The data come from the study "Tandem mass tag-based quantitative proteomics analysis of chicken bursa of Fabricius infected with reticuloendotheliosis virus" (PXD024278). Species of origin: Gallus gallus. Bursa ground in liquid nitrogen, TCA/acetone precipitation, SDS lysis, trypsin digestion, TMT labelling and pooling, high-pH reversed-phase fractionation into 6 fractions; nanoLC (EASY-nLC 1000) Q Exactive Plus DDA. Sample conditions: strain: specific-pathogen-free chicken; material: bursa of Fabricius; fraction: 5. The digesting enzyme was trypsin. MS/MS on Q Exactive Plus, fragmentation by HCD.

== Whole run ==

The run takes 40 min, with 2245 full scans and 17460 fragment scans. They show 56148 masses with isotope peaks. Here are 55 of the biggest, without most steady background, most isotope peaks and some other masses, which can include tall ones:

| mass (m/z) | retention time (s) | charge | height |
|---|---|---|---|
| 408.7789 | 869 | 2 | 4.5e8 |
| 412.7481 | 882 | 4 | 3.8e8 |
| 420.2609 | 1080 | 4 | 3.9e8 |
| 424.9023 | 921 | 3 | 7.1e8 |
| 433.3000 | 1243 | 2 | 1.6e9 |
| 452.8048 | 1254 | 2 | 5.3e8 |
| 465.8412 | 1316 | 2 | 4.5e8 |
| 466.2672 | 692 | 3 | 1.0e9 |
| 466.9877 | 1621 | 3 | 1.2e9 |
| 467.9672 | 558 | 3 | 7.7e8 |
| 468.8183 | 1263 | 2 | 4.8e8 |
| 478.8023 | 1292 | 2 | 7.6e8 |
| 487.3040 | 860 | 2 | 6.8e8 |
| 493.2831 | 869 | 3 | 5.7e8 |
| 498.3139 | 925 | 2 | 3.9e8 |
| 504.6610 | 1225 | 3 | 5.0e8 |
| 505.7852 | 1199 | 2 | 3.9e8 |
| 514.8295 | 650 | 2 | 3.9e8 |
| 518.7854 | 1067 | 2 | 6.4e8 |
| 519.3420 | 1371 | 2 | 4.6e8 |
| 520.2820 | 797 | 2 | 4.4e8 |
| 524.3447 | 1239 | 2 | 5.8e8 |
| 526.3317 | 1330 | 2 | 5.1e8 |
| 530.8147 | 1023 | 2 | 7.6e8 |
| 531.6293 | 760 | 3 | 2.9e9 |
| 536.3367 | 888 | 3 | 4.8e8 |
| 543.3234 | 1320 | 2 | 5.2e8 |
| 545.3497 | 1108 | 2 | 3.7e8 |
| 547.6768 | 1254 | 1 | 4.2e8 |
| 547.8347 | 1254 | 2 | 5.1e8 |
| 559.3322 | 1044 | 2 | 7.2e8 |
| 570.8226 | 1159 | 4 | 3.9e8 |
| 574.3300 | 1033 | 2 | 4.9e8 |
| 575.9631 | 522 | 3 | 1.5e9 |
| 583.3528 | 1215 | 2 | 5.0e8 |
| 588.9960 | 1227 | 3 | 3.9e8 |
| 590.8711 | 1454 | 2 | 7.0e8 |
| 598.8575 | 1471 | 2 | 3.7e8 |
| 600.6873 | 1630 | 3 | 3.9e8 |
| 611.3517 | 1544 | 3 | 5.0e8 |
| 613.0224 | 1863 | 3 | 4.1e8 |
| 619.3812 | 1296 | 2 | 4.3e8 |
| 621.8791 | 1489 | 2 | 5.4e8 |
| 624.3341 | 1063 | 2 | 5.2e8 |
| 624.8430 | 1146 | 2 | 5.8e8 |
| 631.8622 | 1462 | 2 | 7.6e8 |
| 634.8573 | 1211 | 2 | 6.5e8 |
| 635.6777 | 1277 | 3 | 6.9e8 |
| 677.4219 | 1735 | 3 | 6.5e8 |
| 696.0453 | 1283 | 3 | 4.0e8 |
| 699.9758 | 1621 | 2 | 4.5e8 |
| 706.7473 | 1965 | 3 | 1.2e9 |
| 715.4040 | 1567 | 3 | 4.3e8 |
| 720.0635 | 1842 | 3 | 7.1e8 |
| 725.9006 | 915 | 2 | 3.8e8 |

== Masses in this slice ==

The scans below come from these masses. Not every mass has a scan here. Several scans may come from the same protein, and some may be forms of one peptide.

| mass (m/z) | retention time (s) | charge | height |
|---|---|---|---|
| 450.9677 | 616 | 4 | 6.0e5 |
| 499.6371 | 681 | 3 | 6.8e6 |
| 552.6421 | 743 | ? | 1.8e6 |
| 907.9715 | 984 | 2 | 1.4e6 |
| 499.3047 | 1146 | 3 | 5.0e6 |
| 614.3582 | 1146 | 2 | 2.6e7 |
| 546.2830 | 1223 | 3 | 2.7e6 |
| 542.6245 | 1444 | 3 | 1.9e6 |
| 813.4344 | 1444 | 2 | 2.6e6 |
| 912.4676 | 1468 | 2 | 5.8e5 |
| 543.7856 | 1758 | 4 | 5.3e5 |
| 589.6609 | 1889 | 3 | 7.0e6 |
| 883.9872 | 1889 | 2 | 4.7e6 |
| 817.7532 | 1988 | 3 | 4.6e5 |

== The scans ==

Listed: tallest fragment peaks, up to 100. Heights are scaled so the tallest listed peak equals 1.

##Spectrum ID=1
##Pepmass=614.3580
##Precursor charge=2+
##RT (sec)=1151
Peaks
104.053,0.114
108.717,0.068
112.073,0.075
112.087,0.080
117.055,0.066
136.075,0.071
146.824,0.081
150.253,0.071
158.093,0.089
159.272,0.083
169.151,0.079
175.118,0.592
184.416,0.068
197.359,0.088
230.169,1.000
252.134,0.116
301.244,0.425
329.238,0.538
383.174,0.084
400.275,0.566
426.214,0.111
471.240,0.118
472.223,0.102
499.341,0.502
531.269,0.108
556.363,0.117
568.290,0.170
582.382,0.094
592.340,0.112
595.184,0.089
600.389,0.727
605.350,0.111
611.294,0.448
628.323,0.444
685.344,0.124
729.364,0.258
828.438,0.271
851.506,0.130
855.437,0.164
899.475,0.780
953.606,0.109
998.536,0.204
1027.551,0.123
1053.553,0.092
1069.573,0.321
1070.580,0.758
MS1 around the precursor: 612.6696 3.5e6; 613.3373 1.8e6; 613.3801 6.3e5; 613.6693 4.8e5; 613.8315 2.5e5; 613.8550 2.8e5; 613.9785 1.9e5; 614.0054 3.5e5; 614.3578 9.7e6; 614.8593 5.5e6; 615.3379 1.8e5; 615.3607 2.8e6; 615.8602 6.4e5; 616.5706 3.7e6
Match: [TMT6plex]-VAVTPPGMAR (99%)
Fragment ions: 230.17: tag ion, 899.48: y9, 600.39: b4, 175.12: y1, 400.28: b2, 329.24: b1, 499.34: b3, 611.29: y6-NH3, 628.32: y6, 301.24: a1, 828.44: y8, 729.36: y7, 252.13: int(PPG), 104.05: imm(M), 605.35: p-H2O++, 531.27: y5, 582.38: b4-H2O, 158.09: y1-NH3, 383.17: int(PPGM), 112.09: imm(R-NH3)

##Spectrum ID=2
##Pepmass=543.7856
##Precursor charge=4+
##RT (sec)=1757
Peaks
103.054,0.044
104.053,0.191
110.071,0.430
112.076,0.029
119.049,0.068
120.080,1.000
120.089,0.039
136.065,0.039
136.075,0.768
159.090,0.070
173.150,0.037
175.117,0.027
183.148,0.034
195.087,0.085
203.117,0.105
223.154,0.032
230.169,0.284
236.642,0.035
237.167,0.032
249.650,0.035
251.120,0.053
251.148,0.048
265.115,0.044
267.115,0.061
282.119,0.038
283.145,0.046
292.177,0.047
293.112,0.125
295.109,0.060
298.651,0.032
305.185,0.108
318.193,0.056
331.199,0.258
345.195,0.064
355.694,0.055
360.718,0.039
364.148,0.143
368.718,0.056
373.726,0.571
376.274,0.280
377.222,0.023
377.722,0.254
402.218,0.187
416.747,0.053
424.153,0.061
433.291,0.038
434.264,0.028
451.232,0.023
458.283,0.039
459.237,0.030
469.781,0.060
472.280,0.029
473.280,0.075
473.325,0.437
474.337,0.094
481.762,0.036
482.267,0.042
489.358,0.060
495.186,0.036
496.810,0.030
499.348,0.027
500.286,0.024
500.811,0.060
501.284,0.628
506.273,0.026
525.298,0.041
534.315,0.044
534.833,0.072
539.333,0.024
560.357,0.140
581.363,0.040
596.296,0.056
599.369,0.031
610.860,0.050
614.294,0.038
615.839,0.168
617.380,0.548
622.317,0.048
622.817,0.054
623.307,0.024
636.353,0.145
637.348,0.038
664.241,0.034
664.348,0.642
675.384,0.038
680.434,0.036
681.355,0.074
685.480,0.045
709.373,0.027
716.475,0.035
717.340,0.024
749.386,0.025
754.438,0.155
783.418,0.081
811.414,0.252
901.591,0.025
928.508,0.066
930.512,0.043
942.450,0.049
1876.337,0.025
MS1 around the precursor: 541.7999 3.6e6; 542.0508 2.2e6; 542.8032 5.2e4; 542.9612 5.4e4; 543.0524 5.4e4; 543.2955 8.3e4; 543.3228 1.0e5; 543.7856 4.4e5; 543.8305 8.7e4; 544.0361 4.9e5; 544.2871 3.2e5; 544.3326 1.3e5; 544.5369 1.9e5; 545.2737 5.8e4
Match: [TMT6plex]-DGVYFMYEALHGSPK[TMT6plex] (99%)
Fragment ions: 120.08: imm(F), 136.08: imm(Y), 664.35: b4, 501.28: b3, 617.38: y4, 473.33: y2, 110.07: imm(H), 230.17: tag ion, 376.27: y1, 377.72: y5++, 811.41: b5, 104.05: imm(M), 402.22: b2, 615.84: y9++, 754.44: y5, 636.35: a4, 364.15: int(YEA), 560.36: y3, 293.11: int(YE), 195.09: int(HG), 783.42: a5, 681.36: y10++, 345.20: b1, 424.15: int(MYE), 267.12: int(MY-CO), 469.78: y7++, 295.11: int(MY), 368.72: y5-H2O++, 942.45: b6, 251.15: int(LH), 265.12: int(YE-CO), 525.30: y8-H2O++, 282.12: int(HGS), 495.19: int(MYEA), 223.15: int(LH-CO), 237.17: y2++, 599.37: y4-H2O, 434.26: y6++

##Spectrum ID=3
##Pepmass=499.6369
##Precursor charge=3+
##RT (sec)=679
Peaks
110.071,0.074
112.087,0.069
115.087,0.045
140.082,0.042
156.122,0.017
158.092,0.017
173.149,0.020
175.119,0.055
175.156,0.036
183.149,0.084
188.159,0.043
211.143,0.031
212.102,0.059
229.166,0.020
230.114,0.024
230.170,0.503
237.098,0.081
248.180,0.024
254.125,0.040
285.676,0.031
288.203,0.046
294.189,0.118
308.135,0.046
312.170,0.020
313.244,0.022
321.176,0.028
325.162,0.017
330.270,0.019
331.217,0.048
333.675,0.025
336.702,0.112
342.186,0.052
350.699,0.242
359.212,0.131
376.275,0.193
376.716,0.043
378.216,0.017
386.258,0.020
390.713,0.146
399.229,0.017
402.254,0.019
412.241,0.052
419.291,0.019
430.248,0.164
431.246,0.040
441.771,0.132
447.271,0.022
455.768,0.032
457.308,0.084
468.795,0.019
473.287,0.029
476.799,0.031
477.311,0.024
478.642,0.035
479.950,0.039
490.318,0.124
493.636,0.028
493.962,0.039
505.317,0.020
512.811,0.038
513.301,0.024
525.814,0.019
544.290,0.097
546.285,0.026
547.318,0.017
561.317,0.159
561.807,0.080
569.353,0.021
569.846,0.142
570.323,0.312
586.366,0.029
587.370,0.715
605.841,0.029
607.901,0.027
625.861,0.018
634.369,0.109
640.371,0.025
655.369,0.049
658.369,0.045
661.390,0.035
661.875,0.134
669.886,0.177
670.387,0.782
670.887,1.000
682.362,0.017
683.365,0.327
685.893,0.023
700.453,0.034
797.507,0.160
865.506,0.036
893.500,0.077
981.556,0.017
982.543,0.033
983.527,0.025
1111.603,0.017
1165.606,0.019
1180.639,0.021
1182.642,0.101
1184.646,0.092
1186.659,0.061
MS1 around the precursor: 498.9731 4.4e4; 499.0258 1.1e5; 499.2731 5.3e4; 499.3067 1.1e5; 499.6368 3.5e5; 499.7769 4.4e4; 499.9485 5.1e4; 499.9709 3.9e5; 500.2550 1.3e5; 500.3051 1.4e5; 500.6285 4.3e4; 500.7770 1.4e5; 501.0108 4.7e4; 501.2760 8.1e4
Match: [TMT6plex]-EANRPLPNK[TMT6plex] (99%)
Fragment ions: 587.37: y3, 230.17: tag ion, 683.37: b4-NH3, 350.70: b4++, 376.28: y1, 430.25: b2, 797.51: y5, 561.32: b8++, 390.71: b5-NH3++, 569.85: y8++, 359.21: b1, 490.32: y2, 294.19: y3++, 544.29: b3, 893.50: b6-NH3, 112.09: imm(R-NH3), 412.24: b2-H2O, 342.19: b4-NH3++, 331.22: a1, 493.96: p-NH3+++, 700.45: y4, 455.77: b6++, 285.68: y3-NH3++, 473.29: y2-NH3, 493.64: p-H2O+++, 477.31: y6++, 525.81: y7-NH3++, 468.80: y6-NH3++, 402.25: a2, 399.23: b5++

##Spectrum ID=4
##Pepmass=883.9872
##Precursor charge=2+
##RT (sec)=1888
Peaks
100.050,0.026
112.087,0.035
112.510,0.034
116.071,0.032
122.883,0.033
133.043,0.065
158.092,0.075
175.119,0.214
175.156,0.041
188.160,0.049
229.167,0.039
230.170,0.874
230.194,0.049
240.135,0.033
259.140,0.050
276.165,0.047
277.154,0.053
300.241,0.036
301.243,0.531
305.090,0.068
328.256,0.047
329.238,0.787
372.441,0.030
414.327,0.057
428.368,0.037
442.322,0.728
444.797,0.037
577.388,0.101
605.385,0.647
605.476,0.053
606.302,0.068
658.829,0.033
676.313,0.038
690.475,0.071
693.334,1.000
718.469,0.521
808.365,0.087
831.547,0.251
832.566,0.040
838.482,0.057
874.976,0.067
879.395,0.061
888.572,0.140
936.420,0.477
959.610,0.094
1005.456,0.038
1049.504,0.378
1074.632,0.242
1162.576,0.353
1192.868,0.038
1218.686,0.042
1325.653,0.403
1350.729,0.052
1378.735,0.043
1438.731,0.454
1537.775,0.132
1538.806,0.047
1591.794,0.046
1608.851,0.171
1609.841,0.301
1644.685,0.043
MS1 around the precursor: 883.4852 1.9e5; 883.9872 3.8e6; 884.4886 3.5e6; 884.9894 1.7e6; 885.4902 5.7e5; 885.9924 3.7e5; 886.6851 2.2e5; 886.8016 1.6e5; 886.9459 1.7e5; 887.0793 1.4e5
Match: [TMT6plex]-VLYLLGADSGC[Carbamidomethyl]ITR (99%)
Fragment ions: 693.33: y6, 230.17: tag ion, 329.24: b1, 442.32: b2, 605.39: b3, 301.24: a1, 718.47: b4, 936.42: y9, 1438.73: y13, 1325.65: y12, 1049.50: y10, 1162.58: y11, 831.55: b5, 1074.63: b8, 175.12: y1, 888.57: b6, 577.39: a3, 959.61: b7, 808.37: y7, 158.09: y1-NH3, 690.48: a4, 606.30: y5, 305.09: int(SGC[Carbamidomethyl]), 874.98: p-H2O++, 133.04: imm(C(cam)), 879.40: y8, 414.33: a2, 277.15: int(LY), 1350.73: a11, 259.14: y2-NH3, 276.17: y2, 1378.74: b11, 1218.69: b10, 676.31: y6-NH3, 112.09: imm(R-NH3)

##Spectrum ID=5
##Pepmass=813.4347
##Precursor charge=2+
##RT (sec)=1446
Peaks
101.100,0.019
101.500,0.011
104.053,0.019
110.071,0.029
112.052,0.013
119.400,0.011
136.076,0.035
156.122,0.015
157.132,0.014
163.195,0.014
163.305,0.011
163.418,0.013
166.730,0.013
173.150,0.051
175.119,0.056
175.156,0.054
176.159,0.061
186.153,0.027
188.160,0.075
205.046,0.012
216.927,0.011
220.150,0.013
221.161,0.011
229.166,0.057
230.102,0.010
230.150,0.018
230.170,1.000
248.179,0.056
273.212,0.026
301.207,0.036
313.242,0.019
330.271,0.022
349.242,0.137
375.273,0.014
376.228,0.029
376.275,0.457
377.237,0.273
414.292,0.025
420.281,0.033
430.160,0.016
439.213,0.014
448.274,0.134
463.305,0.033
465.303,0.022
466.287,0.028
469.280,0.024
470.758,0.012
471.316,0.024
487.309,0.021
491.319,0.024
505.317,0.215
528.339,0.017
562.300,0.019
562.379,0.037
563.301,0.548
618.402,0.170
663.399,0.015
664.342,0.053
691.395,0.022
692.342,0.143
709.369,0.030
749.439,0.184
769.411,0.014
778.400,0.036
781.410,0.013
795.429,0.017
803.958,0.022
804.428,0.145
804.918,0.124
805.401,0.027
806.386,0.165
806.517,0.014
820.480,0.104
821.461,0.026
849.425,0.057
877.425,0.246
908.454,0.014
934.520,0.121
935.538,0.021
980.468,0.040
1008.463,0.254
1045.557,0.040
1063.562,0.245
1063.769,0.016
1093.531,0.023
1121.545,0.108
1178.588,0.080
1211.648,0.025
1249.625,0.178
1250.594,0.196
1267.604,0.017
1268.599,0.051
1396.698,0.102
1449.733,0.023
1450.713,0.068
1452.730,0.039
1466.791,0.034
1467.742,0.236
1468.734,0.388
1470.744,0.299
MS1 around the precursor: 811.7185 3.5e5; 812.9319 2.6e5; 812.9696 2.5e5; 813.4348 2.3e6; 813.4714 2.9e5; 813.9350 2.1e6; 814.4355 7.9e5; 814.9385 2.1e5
Match: [TMT6plex]-FADENAMLEK[TMT6plex] (99%)
Fragment ions: 230.17: tag ion, 563.30: b3, 376.28: y1, 377.24: b1, 1008.46: b7, 877.43: b6, 1063.56: y7, 505.32: y2, 1250.59: b9, 749.44: y4, 1249.63: y9, 618.40: y3, 806.39: b5, 804.43: p-H2O++, 692.34: b4, 349.24: a1, 448.27: b2, 804.92: p-NH3++, 934.52: y6, 1121.55: b8, 820.48: y5, 1178.59: y8, 849.43: a6, 980.47: a7, 1045.56: y7-H2O, 420.28: a2, 487.31: y2-H2O, 104.05: imm(M)

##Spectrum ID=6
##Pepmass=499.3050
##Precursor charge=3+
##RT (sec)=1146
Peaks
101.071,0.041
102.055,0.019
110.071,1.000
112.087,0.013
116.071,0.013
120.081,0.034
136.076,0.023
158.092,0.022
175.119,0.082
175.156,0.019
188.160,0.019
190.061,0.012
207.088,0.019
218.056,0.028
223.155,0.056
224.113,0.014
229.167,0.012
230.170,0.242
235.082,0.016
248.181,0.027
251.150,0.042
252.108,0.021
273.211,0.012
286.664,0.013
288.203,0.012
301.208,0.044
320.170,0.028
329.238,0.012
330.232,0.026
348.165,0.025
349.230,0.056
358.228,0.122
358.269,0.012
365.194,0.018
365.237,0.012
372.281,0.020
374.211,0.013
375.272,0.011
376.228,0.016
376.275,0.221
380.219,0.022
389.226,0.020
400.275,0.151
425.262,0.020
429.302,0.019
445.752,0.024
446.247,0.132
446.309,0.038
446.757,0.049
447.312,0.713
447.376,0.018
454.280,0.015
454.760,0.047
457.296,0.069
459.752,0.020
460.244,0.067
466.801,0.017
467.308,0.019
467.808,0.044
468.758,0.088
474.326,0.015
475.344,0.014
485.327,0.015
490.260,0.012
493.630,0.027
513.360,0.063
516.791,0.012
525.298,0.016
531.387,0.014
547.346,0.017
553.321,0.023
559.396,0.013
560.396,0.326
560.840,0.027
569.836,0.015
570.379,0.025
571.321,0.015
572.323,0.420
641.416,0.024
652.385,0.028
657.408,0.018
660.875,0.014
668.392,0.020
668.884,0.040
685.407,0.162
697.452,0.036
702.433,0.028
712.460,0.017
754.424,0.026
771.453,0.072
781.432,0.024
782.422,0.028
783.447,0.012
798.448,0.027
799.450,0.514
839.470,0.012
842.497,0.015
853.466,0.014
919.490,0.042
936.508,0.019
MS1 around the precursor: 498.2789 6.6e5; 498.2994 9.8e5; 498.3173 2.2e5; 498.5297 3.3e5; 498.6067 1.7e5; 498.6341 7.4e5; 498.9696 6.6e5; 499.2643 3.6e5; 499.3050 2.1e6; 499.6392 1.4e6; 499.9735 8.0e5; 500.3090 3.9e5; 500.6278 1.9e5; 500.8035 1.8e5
Match: [TMT6plex]-QVDLNHLAK[TMT6plex] (99%)
Fragment ions: 110.07: imm(H), 447.31: y2, 799.45: b5, 572.32: b3, 560.40: y3, 230.17: tag ion, 376.28: y1, 685.41: b4, 358.23: b1, 468.76: b6++, 771.45: a5, 457.30: b2, 460.24: b6-NH3++, 223.16: int(HL-CO), 349.23: y4++, 251.15: int(HL), 919.49: b6-NH3, 101.07: imm(Q), 697.45: y4, 782.42: b5-NH3, 560.84: y8-H2O++, 493.63: p-NH3+++, 330.23: a1, 781.43: b5-H2O, 252.11: int(NH), 459.75: b6-H2O++, 936.51: b6, 429.30: a2, 657.41: a4, 365.19: int(LNH), 525.30: b7++, 454.28: y6-NH3++, 569.84: y8++, 224.11: int(NH-CO), 516.79: b7-NH3++

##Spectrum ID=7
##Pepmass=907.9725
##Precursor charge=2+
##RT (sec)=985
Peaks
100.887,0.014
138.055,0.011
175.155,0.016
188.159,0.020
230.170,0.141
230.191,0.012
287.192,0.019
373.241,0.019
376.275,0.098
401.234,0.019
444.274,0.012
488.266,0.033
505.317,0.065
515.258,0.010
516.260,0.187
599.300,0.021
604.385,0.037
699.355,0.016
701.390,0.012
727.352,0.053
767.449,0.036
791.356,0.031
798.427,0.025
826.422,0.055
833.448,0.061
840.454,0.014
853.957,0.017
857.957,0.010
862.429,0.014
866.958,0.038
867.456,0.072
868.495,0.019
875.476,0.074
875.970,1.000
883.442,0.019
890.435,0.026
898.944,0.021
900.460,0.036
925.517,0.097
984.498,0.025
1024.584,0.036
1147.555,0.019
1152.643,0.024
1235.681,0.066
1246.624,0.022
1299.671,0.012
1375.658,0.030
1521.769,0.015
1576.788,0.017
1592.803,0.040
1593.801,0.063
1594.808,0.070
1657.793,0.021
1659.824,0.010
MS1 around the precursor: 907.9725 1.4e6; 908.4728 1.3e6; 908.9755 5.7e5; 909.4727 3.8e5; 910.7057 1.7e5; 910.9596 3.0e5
Match: [TMT6plex]-GNDM[Oxidation]QVGTYVEK[TMT6plex] (99%)
Fragment ions: 875.97: p-CH4SO++, 516.26: b3, 230.17: tag ion, 376.28: y1, 925.52: y6, 1235.68: y9-CH4SO, 505.32: y2, 826.42: b6-CH4SO, 727.35: b5-CH4SO, 604.39: y3, 1024.58: y7, 767.45: y4, 488.27: a3, 791.36: b5, 1375.66: b11-CH4SO, 984.50: b8-CH4SO, 1152.64: y8, 1246.62: b10-CH4SO, 599.30: b4-CH4SO, 287.19: b1, 401.23: b2, 373.24: a2, 868.50: y5, 1147.56: b9-CH4SO, 883.44: b7-CH4SO, 1299.67: y9

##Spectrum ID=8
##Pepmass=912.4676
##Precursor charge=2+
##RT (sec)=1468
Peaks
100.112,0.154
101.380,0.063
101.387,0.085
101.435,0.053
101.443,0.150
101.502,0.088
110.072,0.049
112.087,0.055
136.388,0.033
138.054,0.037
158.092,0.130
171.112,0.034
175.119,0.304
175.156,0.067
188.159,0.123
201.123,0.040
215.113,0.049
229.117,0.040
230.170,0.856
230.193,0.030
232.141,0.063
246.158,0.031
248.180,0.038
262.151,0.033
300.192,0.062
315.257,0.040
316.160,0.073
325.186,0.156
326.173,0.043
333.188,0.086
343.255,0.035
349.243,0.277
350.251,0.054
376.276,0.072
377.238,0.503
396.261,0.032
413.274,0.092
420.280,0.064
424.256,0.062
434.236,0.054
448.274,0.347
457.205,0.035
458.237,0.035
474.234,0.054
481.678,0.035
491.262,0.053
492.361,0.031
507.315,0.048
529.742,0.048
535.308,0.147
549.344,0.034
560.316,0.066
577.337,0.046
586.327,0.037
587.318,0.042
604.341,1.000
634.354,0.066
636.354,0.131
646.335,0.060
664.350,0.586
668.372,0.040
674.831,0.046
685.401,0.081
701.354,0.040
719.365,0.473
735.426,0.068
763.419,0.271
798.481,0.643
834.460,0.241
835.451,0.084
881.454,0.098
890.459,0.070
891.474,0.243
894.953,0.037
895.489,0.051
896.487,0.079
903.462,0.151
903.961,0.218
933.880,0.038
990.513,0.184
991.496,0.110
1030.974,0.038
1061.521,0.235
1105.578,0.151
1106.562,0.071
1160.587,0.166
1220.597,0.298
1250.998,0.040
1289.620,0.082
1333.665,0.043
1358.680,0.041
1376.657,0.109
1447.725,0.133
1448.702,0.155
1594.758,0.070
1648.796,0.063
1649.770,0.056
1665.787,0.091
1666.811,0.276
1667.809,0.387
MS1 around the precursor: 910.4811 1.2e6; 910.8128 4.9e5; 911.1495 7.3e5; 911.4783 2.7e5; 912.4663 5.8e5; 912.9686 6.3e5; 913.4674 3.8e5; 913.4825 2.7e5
Match: [TMT6plex]-FASEVAGVDDLGTTGR (99%)
Fragment ions: 604.34: y6, 230.17: tag ion, 664.35: b4, 377.24: b1, 719.37: y7, 448.27: b2, 175.12: y1, 1220.60: b10, 349.24: a1, 763.42: b5, 891.47: b7, 834.46: b6, 1061.52: y11, 903.96: p-NH3++, 1160.59: y12, 903.46: p-H2O++, 1105.58: b9, 535.31: b3, 636.35: a4, 158.09: y1-NH3, 1376.66: y14, 333.19: y3, 1289.62: y13, 316.16: y3-NH3, 735.43: a5, 420.28: a2, 232.14: y2, 646.34: b4-H2O, 112.09: imm(R-NH3), 434.24: y4, 474.23: y5-NH3, 491.26: y5, 215.11: y2-NH3, 507.32: a3, 1333.67: b11, 587.32: y6-NH3, 229.12: int(EV), 201.12: int(EV-CO), 701.35: y7-H2O, 586.33: y6-H2O, 458.24: y9-H2O++, 171.11: int(VA)

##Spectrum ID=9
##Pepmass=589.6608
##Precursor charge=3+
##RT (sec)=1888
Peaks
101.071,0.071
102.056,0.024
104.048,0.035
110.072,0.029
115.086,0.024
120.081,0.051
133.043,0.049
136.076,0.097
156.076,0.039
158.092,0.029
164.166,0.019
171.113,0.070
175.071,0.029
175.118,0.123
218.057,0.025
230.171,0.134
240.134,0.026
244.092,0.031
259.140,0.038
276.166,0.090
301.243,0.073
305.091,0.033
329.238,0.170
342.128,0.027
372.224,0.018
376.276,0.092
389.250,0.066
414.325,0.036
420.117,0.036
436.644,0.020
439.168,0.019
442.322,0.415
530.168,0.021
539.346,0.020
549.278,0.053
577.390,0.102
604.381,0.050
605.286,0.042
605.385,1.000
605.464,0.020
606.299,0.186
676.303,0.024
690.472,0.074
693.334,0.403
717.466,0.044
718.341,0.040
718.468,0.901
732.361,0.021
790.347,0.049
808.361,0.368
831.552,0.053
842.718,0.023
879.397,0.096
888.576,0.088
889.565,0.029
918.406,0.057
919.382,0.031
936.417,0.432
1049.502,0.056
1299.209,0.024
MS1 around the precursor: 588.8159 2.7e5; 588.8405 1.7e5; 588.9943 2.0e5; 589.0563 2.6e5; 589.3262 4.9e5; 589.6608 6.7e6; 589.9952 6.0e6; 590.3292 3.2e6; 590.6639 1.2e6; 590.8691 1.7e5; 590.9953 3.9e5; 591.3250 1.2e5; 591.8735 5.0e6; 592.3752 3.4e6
The same neutral mass as scan 4, at another charge and at about the same time. Shared peaks include that scan's y1, y2, y5, y6, y7, y8, y9 and y10.
Match: [TMT6plex]-VLYLLGADSGC[Carbamidomethyl]ITR (99%)
Fragment ions: 605.39: b3, 718.47: b4, 936.42: y9, 442.32: b2, 693.33: y6, 808.36: y7, 606.30: y5, 329.24: b1, 230.17: tag ion, 175.12: y1, 577.39: a3, 136.08: imm(Y), 879.40: y8, 276.17: y2, 888.58: b6, 690.47: a4, 301.24: a1, 171.11: int(LG), 389.25: y3, 918.41: y9-H2O, 1049.50: y10, 831.55: b5, 549.28: y4, 133.04: imm(C(cam)), 790.35: y7-H2O, 259.14: y2-NH3, 420.12: int(DSGC[Carbamidomethyl]), 414.33: a2, 305.09: int(SGC[Carbamidomethyl]), 244.09: int(GAD), 158.09: y1-NH3, 218.06: int(GC[Carbamidomethyl]), 676.30: y6-NH3, 372.22: y3-NH3

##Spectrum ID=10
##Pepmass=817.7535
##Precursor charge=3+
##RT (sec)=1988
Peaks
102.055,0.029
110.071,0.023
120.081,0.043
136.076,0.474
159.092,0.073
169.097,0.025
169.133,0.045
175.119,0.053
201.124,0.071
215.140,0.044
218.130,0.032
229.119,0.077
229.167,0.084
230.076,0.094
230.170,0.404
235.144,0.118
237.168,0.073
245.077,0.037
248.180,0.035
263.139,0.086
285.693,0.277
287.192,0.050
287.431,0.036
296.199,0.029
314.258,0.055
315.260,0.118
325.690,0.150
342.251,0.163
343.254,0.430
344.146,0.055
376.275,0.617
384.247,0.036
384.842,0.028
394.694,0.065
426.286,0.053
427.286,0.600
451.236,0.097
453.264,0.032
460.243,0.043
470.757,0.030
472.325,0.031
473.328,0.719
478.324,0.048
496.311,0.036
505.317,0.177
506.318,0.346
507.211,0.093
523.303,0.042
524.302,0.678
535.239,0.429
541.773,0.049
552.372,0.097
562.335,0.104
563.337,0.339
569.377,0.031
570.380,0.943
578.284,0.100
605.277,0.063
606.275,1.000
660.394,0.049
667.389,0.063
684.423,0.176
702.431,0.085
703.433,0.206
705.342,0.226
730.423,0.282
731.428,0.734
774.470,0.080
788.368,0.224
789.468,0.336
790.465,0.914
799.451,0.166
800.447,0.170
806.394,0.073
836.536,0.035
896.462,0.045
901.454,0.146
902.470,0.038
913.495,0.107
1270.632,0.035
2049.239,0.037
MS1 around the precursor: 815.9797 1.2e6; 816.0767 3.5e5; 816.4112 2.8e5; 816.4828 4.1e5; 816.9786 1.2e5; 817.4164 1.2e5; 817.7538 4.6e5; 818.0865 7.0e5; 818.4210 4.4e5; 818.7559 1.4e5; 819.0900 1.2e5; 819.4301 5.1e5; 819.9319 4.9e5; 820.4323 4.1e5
Match: [TMT6plex]-GPC[Trioxidation]AVTIYVEDINDNPPK[TMT6plex] (90%)
Fragment ions: 606.28: b4, 570.38: y3, 473.33: y2, 376.28: y1, 136.08: imm(Y), 535.24: b3, 230.17: tag ion, 285.69: y3++, 705.34: b5, 684.42: y4, 800.45: y5 M+1, 799.45: y5, 901.45: b7-H2O, 235.14: int(YV-CO), 913.50: y6, 578.28: a4, 552.37: y3-H2O, 230.08: int(ND), 507.21: int(YVED), 263.14: int(YV), 229.12: int(VE), 806.39: b6, 237.17: y2++, 201.12: int(VT), 667.39: y4-NH3, 344.15: int(VED), 287.19: b1, 896.46: y6-NH3, 215.14: int(TI), 245.08: int(ED), 384.25: b2, 102.06: imm(E)

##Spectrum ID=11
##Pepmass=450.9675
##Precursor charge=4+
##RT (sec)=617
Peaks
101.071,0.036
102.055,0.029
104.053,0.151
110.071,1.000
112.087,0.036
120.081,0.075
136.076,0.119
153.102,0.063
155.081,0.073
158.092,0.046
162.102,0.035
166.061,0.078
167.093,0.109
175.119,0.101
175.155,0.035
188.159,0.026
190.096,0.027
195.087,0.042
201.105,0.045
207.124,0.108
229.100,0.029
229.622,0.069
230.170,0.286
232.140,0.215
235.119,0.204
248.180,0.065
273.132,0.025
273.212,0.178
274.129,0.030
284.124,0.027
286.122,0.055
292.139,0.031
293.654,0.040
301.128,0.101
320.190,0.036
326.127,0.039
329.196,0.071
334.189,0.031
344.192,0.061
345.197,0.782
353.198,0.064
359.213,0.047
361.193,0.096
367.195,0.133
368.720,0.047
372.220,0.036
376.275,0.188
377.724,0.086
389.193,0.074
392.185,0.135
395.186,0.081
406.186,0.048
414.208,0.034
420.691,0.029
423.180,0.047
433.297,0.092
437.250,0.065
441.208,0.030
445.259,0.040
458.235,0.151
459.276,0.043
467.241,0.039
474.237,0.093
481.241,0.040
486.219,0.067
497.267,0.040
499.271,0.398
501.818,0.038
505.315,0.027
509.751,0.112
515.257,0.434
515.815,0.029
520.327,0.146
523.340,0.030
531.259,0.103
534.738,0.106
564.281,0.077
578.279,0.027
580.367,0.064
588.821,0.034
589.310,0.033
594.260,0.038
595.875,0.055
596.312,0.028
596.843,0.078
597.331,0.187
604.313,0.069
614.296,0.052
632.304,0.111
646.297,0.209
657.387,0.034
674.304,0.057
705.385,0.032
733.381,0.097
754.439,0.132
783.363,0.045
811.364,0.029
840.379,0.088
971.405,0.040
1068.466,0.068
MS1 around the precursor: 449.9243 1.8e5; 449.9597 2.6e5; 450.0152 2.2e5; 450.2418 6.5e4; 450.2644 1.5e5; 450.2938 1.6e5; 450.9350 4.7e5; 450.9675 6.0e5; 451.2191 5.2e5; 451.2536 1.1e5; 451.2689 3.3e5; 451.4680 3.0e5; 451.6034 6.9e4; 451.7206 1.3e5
Match: [TMT6plex]-DPGPHPMGHMGPEGR (99%)
Fragment ions: 110.07: imm(H), 345.20: b1, 515.26: y5, 499.27: b3, 230.17: tag ion, 232.14: y2, 646.30: y6, 235.12: int(PH), 104.05: imm(M), 458.24: y4, 392.19: y7++, 367.20: b5++, 509.75: b8++, 167.09: int(GH-CO), 207.12: int(PH-CO), 534.74: y10++, 175.12: y1, 733.38: b5, 840.38: y8, 389.19: int(PGPH), 155.08: int(PG), 229.62: y4++, 1068.47: y10, 286.12: int(PMG), 423.18: int(HPMG), 158.09: y1-NH3, 201.11: int(PM-CO), 783.36: y7, 195.09: int(GH), 481.24: b7++, 326.13: int(MGH), 594.26: y11-H2O++, 112.09: imm(R-NH3), 705.39: a5, 292.14: int(GPH), 441.21: y4-NH3, 229.10: int(PM), 102.06: imm(E), 420.69: y8++, 284.12: int(GPE), 578.28: b9++

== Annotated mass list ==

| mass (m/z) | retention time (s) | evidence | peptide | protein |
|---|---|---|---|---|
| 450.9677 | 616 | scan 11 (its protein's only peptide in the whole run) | [TMT6plex]-DPGPHPMGHMGPEGR | TCF20 (rests on one peptide) |
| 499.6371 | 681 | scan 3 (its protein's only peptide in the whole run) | [TMT6plex]-EANRPLPNK[TMT6plex] | GALNT7 (rests on one peptide) |
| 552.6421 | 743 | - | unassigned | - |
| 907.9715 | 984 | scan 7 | [TMT6plex]-GNDM[Oxidation]QVGTYVEK[TMT6plex] | NDUFS1 |
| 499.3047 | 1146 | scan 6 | [TMT6plex]-QVDLNHLAK[TMT6plex] | PRORSD1P |
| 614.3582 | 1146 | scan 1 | [TMT6plex]-VAVTPPGMAR | NDUFS1 |
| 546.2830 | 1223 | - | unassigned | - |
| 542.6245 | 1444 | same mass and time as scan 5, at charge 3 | [TMT6plex]-FADENAMLEK[TMT6plex] | PRORSD1P |
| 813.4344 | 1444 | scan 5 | [TMT6plex]-FADENAMLEK[TMT6plex] | PRORSD1P |
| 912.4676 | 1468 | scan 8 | [TMT6plex]-FASEVAGVDDLGTTGR | NDUFS1 |
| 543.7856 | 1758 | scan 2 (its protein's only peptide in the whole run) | [TMT6plex]-DGVYFMYEALHGSPK[TMT6plex] | ADSS1 (rests on one peptide) |
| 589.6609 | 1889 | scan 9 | [TMT6plex]-VLYLLGADSGC[Carbamidomethyl]ITR | NDUFS1 |
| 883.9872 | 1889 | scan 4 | [TMT6plex]-VLYLLGADSGC[Carbamidomethyl]ITR | NDUFS1 |
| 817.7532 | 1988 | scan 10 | [TMT6plex]-GPC[Trioxidation]AVTIYVEDINDNPPK[TMT6plex] | CDH17 |

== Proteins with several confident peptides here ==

- Scans 1, 4, 7, 8 and 9: 4 peptides of NADH-ubiquinone oxidoreductase 75 kDa subunit, mitochondrial (NDUFS1, A0A8V1AA37). These scans cover residues 243-270, 602-615 and 666-675 of its 785 residues.
- Scans 5 and 6: 2 peptides of PrdX deacylase domain-containing protein 1 (PRORSD1P, A0A8V0YXW9). These scans cover residues 127-135 and 146-155 of its 230 residues.